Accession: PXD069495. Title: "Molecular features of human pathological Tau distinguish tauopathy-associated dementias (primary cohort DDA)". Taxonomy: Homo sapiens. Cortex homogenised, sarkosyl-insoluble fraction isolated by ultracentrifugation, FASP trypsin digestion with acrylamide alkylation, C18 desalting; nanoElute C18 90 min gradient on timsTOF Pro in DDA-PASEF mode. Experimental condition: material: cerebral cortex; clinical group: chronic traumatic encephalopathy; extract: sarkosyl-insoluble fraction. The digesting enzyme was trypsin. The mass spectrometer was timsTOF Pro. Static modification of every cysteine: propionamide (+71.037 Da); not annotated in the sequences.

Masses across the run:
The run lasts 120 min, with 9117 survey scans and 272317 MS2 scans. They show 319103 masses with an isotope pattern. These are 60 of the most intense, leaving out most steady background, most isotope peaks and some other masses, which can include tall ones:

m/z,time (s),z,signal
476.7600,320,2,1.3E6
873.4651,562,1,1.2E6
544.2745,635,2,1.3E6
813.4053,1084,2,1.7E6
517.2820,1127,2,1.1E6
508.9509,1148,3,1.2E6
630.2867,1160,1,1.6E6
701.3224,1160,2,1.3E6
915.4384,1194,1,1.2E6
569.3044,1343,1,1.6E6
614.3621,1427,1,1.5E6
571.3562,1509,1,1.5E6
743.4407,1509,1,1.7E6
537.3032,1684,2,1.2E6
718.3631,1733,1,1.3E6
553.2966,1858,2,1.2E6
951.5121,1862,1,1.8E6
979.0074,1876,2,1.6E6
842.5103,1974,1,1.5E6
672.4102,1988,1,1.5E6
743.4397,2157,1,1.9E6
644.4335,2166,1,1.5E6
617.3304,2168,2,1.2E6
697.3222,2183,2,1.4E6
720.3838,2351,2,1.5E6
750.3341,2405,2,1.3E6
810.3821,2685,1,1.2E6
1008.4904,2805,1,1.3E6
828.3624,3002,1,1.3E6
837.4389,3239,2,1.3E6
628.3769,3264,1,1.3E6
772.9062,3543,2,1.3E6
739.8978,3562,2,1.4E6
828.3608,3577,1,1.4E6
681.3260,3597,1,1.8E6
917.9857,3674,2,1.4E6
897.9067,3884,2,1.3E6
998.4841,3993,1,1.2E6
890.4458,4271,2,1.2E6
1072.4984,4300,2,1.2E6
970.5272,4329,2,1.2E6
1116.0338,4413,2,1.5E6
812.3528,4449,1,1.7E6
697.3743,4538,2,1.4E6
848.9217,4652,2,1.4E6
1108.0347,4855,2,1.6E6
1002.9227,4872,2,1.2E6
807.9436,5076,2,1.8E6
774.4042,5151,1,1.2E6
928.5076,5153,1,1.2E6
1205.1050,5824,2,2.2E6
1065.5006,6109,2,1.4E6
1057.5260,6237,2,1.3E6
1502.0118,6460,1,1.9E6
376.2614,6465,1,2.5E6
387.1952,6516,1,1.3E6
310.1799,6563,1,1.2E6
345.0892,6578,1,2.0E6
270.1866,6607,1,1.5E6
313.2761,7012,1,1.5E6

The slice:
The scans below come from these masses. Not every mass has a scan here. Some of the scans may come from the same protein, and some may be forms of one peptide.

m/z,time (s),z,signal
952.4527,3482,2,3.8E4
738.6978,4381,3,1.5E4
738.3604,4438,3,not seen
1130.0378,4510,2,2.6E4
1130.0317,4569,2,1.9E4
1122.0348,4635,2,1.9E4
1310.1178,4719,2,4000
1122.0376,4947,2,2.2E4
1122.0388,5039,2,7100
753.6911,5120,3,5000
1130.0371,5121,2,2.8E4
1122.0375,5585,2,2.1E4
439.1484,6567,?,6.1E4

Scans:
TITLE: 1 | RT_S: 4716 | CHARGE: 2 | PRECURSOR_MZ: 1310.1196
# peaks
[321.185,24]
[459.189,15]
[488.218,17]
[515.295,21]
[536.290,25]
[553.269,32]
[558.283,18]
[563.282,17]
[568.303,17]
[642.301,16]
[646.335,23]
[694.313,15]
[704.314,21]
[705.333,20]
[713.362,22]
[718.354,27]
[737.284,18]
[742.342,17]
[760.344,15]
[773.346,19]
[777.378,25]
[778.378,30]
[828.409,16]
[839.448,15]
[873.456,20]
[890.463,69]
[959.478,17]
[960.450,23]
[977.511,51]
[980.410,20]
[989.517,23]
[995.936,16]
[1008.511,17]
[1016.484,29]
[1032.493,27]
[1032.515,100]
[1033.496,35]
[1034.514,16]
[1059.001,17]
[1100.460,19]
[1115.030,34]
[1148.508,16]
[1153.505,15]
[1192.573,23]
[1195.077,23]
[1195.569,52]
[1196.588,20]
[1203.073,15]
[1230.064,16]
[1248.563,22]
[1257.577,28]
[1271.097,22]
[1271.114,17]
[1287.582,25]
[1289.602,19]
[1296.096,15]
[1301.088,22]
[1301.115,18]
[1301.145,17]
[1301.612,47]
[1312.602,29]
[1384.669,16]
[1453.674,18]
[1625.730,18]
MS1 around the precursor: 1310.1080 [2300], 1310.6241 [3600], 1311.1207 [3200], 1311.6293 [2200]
Possible peptides: none found

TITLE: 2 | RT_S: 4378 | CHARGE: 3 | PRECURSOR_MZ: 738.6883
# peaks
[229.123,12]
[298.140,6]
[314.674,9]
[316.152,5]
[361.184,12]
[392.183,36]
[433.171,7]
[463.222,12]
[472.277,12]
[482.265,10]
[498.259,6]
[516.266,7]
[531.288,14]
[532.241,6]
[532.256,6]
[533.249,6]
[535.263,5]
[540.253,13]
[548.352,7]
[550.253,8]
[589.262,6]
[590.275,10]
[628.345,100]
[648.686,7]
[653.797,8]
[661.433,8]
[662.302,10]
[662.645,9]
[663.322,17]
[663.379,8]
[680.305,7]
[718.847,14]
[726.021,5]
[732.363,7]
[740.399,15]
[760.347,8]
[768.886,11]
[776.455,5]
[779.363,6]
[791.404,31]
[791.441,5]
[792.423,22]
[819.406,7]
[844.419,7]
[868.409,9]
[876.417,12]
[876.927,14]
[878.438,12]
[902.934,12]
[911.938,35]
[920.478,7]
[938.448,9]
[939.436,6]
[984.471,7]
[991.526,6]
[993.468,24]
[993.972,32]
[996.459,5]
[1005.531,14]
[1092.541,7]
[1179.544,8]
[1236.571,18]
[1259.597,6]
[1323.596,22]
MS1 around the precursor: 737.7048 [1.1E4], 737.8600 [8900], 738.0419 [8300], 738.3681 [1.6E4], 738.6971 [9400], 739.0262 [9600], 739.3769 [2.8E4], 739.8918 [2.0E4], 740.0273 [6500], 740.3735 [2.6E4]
Possible peptides:
1) DLYAN(-17.03)TVLSGGTTM(+15.99)YPGIADR 35%
Annotation: 229.123 b2; 298.140 int N(-17.03)TV; 314.674 y6++; 361.184 y3; 392.183 b3; 433.171 int YAN(-17.03)T; 463.222 b4; 531.288 y5; 590.275 y11-H2O++; 628.345 y6; 662.302 y13-H2O++; 662.645 y19+++; 718.847 y14-H2O++; 732.363 a7; 760.347 b7; 768.886 y15-NH3++; 791.404 y7; 819.406 y16-NH3++; 844.419 y17-CH4SO++; 876.417 y17++; 876.927 y17++ 13C; 902.934 y18-H2O++; 911.938 y18++; 938.448 y8; 984.471 y19-H2O++; 993.468 y19++; 993.972 y19++ 13C; 1179.544 y11-H2O; 1236.571 y12-H2O; 1259.597 b13-NH3; 1323.596 y13-H2O

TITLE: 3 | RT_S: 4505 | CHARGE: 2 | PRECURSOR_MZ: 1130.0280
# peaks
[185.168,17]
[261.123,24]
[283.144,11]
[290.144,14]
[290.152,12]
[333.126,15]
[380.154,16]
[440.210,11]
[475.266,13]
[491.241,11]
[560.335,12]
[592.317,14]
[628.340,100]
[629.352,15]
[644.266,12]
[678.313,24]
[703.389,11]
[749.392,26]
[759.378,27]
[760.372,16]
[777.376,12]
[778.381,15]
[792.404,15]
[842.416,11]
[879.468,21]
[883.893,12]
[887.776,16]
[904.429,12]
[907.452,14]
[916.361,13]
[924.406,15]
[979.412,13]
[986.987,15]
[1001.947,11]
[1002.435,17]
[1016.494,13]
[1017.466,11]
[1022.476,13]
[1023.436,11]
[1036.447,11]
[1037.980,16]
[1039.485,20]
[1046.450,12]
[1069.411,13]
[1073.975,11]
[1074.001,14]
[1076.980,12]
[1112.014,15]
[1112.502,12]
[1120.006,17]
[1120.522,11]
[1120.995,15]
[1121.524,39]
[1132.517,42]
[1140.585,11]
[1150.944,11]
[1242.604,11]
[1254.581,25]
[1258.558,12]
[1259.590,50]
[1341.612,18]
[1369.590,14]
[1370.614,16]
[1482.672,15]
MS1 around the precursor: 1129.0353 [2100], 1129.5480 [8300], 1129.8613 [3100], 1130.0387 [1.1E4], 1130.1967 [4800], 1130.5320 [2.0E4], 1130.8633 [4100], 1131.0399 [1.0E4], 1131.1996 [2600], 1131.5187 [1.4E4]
Possible peptides:
1) DLYANTVLS(+27.99)GGTTM(+15.99)YPGIADR 35%
Annotation: 290.144 y2; 628.340 y6; 678.313 b6; 759.378 b7-H2O; 777.376 b7; 1022.476 y9-NH3; 1039.485 y9; 1121.524 parent-NH3++; 1254.581 y12; 1369.590 y13; 1482.672 y14

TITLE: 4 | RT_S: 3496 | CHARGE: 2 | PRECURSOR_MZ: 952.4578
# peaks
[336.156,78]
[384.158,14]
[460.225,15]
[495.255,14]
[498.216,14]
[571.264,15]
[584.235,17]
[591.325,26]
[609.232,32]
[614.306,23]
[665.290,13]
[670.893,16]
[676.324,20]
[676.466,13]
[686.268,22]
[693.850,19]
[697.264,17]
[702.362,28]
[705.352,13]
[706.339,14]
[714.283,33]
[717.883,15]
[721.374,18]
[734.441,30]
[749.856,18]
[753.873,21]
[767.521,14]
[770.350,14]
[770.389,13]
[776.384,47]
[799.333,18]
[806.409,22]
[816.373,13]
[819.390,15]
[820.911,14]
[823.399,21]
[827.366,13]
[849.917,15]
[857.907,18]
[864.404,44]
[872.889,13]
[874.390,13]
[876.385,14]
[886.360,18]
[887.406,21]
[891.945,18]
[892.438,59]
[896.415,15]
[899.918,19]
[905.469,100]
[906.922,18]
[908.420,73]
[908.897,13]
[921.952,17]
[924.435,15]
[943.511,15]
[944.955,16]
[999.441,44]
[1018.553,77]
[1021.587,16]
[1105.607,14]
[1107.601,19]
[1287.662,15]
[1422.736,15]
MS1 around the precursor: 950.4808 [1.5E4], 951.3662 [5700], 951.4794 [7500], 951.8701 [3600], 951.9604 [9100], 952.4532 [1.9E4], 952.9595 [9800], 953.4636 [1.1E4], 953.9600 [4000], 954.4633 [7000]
Possible peptides:
1) KDLYANTVLSGGTTM(+15.99)YPG 75%
Annotation: 336.156 y3; 584.235 y5; 591.325 b5; 702.362 b14-H2O++; 705.352 b6; 776.384 b15-NH3++; 799.333 y8; 806.409 b7; 857.907 b16-NH3++; 886.360 y9; 905.469 b8; 999.441 y10; 1018.553 b9; 1105.607 b10

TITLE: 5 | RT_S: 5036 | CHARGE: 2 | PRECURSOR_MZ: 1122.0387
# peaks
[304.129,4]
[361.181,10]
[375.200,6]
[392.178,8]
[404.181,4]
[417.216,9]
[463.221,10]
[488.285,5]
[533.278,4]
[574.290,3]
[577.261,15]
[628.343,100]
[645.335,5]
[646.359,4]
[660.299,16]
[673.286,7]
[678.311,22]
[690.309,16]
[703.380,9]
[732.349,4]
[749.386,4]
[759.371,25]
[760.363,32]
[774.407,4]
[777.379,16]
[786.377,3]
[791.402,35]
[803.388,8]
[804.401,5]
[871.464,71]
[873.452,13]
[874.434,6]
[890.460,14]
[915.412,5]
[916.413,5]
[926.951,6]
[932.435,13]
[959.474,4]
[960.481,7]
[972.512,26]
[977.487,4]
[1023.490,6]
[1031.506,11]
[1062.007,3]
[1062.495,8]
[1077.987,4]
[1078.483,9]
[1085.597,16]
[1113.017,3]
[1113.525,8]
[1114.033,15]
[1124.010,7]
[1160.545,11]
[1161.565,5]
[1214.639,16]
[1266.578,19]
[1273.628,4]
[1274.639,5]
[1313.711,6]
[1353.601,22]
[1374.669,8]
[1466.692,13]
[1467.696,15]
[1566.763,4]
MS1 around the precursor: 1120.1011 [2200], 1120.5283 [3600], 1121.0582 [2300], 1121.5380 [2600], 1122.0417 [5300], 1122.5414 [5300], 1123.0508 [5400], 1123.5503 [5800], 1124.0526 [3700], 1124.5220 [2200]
Possible peptides:
1) DLYANTVLSGGT(+27.99)TMYPGIADR 80%
Annotation: 361.181 y3; 392.178 b3; 463.221 b4; 577.261 b5; 628.343 y6; 660.299 b6-H2O; 678.311 b6; 749.386 a7; 759.371 b7-H2O; 760.363 b7-NH3; 777.379 b7; 791.402 y7; 873.452 b8-NH3; 890.460 b8; 959.474 b9-H2O; 960.481 b9-NH3; 977.487 b9; 1023.490 y9; 1113.017 parent-H2O++; 1113.525 parent-NH3++; 1114.033 parent-NH3++ 13C; 1266.578 y12; 1353.601 y13; 1466.692 y14; 1467.696 y14 13C

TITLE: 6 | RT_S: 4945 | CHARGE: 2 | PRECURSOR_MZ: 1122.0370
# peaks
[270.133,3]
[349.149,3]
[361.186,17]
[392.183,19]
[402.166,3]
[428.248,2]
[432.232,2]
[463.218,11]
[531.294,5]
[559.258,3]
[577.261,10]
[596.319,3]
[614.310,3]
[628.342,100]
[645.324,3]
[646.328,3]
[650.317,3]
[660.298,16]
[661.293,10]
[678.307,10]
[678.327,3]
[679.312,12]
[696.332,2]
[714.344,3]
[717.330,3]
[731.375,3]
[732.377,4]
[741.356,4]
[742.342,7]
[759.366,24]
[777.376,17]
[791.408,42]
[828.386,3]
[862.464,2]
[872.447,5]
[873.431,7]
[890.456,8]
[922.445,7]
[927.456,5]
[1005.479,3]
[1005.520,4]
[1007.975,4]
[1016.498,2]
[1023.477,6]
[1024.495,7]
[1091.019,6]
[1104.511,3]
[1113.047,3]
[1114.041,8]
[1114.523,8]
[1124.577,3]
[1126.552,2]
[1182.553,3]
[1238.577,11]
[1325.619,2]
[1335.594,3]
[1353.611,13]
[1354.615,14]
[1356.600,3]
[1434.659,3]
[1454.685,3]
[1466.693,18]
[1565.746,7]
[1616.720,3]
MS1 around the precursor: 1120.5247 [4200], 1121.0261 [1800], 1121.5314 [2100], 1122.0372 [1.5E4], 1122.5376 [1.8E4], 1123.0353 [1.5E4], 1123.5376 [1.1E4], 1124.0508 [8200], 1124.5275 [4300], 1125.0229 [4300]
Possible peptides:
1) DLYANTVLS(+27.99)GGTTMYPGIADR 85%
Annotation: 349.149 int YAN; 361.186 y3; 392.183 b3; 428.248 int NTVL; 463.218 b4; 531.294 y5; 559.258 b5-H2O; 577.261 b5; 628.342 y6; 650.317 a6; 660.298 b6-H2O; 661.293 b6-NH3; 678.307 b6; 759.366 b7-H2O; 777.376 b7; 791.408 y7; 862.464 a8; 872.447 b8-H2O; 873.431 b8-NH3; 890.456 b8; 922.445 y8; 1005.479 b9; 1007.975 y19++; 1023.477 y9; 1113.047 parent-H2O++; 1238.577 y12; 1335.594 y13-H2O; 1353.611 y13; 1354.615 y13 13C; 1434.659 b14-H2O; 1466.693 y14; 1565.746 y15

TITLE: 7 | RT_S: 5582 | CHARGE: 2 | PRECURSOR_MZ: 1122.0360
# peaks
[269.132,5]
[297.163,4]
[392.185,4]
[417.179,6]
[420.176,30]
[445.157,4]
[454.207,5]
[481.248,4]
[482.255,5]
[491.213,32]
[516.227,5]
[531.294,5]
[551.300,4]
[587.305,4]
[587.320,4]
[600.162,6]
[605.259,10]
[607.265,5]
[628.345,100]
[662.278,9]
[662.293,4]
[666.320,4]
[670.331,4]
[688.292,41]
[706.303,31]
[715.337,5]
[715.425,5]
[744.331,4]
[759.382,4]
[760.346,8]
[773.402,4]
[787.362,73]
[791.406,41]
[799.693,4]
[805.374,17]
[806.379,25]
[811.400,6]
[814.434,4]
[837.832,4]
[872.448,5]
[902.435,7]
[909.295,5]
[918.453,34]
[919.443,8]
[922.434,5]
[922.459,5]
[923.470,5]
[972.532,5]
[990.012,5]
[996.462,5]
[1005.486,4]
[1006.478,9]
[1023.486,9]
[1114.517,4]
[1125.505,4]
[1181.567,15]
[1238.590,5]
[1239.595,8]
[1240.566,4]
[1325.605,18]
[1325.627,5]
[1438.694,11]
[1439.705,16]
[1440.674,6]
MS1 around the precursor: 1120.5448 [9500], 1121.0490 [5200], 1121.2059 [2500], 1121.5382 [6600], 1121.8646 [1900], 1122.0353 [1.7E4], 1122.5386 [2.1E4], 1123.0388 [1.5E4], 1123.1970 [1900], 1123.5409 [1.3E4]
The same precursor as scan 6, but 11 min later. A modification may sit on another residue here, which would move the fragments between the two sites. The peaks in common include scan 6's b9, y5, y6, y7, y8, y9 and y12.
Possible peptides:
1) (+27.99)-DLYANTVLSGGTTMYPGIADR 90%
Annotation: 392.185 a3; 420.176 b3; 491.213 b4; 531.294 y5; 605.259 b5; 628.345 y6; 688.292 b6-H2O; 706.303 b6; 773.402 y7-H2O; 787.362 b7-H2O; 791.406 y7; 805.374 b7; 811.400 y16-NH3++; 918.453 b8; 922.434 y8; 1005.486 b9; 1006.478 y9-NH3; 1023.486 y9; 1181.567 y11; 1238.590 y12; 1325.605 y13; 1438.694 y14; 1439.705 y14 13C

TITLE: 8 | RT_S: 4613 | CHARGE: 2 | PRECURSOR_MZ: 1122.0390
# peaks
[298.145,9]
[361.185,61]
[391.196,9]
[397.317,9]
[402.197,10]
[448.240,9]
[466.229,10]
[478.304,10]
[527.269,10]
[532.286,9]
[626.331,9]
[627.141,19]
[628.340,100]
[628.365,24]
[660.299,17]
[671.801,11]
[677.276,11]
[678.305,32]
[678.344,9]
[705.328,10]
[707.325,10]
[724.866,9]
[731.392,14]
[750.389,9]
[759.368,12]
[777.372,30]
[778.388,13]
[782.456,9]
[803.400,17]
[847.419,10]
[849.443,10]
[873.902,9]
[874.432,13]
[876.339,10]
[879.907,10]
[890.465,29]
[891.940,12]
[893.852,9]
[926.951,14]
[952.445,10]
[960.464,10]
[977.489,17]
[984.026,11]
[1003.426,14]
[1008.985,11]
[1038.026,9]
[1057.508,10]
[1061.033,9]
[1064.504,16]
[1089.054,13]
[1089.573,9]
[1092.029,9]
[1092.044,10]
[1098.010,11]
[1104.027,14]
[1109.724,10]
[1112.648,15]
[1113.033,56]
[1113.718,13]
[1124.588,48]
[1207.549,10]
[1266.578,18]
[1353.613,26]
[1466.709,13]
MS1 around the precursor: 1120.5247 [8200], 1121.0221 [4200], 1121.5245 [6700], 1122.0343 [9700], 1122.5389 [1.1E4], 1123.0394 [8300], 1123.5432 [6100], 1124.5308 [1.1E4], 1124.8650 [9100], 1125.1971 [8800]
Possible peptides:
1) DLYANTVLSGGTT(+27.99)MYPGIADR 20%
2) DLYANTVLSGGT(+27.99)TMYPGIADR 20%
Annotation under the best match: 361.185 y3; 628.340 y6; 660.299 b6-H2O; 678.305 b6; 759.368 b7-H2O; 777.372 b7; 890.465 b8; 960.464 b9-NH3; 977.489 b9; 1064.504 y20++; 1113.033 parent-H2O++; 1266.578 y12; 1353.613 y13; 1466.709 y14

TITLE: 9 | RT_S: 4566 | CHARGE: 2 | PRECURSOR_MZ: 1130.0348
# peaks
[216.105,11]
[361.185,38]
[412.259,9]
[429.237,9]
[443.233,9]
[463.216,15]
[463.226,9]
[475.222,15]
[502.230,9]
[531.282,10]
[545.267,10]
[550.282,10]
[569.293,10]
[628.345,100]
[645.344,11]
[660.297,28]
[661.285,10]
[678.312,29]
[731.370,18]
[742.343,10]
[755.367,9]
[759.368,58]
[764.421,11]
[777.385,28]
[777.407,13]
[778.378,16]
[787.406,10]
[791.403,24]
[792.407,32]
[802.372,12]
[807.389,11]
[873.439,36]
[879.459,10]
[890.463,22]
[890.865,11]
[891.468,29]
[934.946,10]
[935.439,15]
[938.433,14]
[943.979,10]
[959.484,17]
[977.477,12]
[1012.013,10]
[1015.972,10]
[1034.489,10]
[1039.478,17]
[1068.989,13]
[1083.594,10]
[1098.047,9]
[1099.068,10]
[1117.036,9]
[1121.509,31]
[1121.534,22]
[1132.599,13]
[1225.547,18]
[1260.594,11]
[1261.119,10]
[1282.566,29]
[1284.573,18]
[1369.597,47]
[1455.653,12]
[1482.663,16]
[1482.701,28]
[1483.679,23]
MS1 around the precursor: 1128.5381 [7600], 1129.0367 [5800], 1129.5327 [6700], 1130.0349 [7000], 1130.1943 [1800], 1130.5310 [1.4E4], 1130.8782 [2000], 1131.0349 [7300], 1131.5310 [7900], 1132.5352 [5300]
Compared with scan 6, the neutral mass is about 16.00 Da heavier. Recurring here: scan 6's b4, b6, b7, b8, y3, y5, y6 and y7. Shifted by that mass, divided by the ion's charge: that scan's y8 to 938.433, y9 to 1039.478, y13 to 1369.597, y14 to 1482.701, y19++ to 1015.972.
Possible peptides:
1) DLYANTVLSGGT(+27.99)TM(+15.99)YPGIADR 85%
Annotation: 361.185 y3; 463.216 b4; 531.282 y5; 628.345 y6; 660.297 b6-H2O; 661.285 b6-NH3; 678.312 b6; 759.368 b7-H2O; 777.385 b7; 791.403 y7; 873.439 b8-NH3; 890.463 b8; 938.433 y8; 959.484 b9-H2O; 977.477 b9; 1015.972 y19++; 1039.478 y9; 1121.509 parent-NH3++; 1225.547 y11; 1282.566 y12; 1369.597 y13; 1482.701 y14

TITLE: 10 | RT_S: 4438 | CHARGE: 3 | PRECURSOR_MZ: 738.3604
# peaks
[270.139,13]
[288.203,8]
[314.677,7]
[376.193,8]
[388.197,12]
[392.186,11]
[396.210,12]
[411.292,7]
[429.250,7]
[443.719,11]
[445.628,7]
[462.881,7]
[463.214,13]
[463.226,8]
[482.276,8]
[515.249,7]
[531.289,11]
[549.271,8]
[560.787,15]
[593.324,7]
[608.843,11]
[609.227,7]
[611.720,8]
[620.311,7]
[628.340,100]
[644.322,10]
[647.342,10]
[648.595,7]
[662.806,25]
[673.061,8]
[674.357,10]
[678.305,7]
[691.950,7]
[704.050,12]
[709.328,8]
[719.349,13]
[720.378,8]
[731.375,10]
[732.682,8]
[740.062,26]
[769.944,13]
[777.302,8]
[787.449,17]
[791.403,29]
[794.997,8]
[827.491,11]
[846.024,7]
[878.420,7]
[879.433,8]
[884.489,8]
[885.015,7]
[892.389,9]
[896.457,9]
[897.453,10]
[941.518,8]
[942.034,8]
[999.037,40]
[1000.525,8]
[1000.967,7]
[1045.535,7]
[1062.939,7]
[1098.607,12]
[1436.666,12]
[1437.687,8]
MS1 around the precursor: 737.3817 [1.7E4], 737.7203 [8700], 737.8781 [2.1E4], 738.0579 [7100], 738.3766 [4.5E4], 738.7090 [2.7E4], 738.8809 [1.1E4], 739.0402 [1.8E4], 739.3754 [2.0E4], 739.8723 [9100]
Possible peptides:
1) DLYANTVLSGGT(-18.01)TM(+15.99)YPGIADR 15%
2) DLYANTVLSGGTT(-18.01)M(+15.99)YPGIADR 15%
3) DLYANTVLS(-18.01)GGTTM(+15.99)YPGIADR 10%
Annotation under the best match: 314.677 y6++; 392.186 b3; 396.210 y7++; 463.214 b4; 531.289 y5; 628.340 y6; 678.305 b6; 732.682 parent-NH3+++; 791.403 y7; 1436.666 y14

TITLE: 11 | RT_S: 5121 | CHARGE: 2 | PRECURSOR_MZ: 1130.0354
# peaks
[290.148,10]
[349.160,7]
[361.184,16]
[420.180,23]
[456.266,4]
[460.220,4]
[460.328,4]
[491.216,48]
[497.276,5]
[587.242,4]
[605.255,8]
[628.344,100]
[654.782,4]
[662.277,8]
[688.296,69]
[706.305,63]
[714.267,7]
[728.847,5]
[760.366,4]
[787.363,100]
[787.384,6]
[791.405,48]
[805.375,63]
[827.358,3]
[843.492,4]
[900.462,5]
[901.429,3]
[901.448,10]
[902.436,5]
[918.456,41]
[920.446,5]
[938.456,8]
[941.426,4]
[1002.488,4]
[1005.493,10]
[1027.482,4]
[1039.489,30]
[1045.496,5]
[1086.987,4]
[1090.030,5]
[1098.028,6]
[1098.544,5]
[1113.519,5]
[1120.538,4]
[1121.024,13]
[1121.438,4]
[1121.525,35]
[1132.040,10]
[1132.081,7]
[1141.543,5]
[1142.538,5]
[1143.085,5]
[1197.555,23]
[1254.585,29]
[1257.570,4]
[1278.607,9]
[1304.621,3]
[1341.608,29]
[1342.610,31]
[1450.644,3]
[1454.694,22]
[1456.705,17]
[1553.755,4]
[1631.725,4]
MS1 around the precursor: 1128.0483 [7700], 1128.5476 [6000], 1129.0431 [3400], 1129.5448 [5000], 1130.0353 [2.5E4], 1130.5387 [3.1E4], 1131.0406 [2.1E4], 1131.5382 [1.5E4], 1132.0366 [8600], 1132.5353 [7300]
Same precursor as scan 9, but 9 min later. A modification may sit on another residue here, which would move the fragments between the two sites. The peaks in common include scan 9's y3, y6, y7 and y9.
Possible peptides:
1) (+27.99)-DLYANTVLSGGTTM(+15.99)YPGIADR 90%
Annotation: 290.148 y2; 361.184 y3; 420.180 b3; 491.216 b4; 587.242 b5-H2O; 605.255 b5; 628.344 y6; 688.296 b6-H2O; 706.305 b6; 787.363 b7-H2O; 791.405 y7; 805.375 b7; 900.462 b8-H2O; 901.429 b8-NH3; 918.456 b8; 920.446 y18++; 938.456 y8; 1005.493 b9; 1039.489 y9; 1045.496 b10-NH3; 1098.028 parent-CH4SO++; 1121.024 parent-H2O++; 1121.525 parent-NH3++; 1197.555 y11; 1254.585 y12; 1304.621 b13-NH3; 1341.608 y13; 1342.610 y13 13C; 1450.644 b14-H2O; 1454.694 y14; 1553.755 y15; 1631.725 b15

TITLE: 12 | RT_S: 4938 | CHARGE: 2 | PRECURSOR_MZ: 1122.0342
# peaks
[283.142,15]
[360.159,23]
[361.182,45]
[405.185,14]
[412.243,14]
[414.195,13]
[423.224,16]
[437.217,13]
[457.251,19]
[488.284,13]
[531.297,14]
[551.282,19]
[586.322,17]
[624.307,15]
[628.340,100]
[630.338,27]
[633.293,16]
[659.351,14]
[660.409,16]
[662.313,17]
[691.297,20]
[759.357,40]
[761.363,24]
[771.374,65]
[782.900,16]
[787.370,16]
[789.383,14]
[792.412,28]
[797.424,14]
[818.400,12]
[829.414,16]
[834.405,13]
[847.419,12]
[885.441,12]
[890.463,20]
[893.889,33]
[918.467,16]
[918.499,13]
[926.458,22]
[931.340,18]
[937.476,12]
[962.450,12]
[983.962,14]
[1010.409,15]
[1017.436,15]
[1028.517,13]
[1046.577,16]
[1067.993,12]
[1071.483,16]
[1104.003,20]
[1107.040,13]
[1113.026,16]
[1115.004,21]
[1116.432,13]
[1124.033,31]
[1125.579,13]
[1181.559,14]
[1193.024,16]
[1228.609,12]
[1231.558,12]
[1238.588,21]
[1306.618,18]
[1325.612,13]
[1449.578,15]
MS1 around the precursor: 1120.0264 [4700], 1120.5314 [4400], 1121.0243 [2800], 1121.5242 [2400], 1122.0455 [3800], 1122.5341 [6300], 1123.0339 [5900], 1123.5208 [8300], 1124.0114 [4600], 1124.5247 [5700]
Possible peptides:
1) (+27.99)-DLYANTVLSGGTTMYPGIADR 30%
2) DLYANT(+27.99)VLSGGTTMYPGIADR 5%
Annotation under the best match: 361.182 y3; 628.340 y6; 1113.026 parent-H2O++; 1181.559 y11; 1238.588 y12; 1325.612 y13

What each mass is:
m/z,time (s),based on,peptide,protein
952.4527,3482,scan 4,KDLYANTVLSGGTTM(+15.99)YPG (uncertain),"ACTG1 (or a close relative), if the peptide is right"
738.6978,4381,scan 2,DLYAN(-17.03)TVLSGGTTM(+15.99)YPGIADR (only a guess),"ACTG1 (or a close relative), if the peptide is right"
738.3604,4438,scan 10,DLYANTVLSGGT(-18.01)TM(+15.99)YPGIADR (only a guess),"ACTG1 (or a close relative), if the peptide is right"
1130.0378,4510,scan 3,DLYANTVLS(+27.99)GGTTM(+15.99)YPGIADR (only a guess),"ACTG1 (or a close relative), if the peptide is right"
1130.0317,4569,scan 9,DLYANTVLSGGT(+27.99)TM(+15.99)YPGIADR,ACTG1 (or a close relative)
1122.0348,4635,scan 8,DLYANTVLSGGTT(+27.99)MYPGIADR (only a guess),"ACTG1 (or a close relative), if the peptide is right"
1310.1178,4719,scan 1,no label,-
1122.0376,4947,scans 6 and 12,DLYANTVLS(+27.99)GGTTMYPGIADR,ACTG1 (or a close relative)
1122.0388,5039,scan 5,DLYANTVLSGGT(+27.99)TMYPGIADR (uncertain),"ACTG1 (or a close relative), if the peptide is right"
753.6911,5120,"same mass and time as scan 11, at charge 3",(+27.99)-DLYANTVLSGGTTM(+15.99)YPGIADR,ACTG1 (or a close relative)
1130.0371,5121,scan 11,(+27.99)-DLYANTVLSGGTTM(+15.99)YPGIADR,ACTG1 (or a close relative)
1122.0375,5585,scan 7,(+27.99)-DLYANTVLSGGTTMYPGIADR,ACTG1 (or a close relative)
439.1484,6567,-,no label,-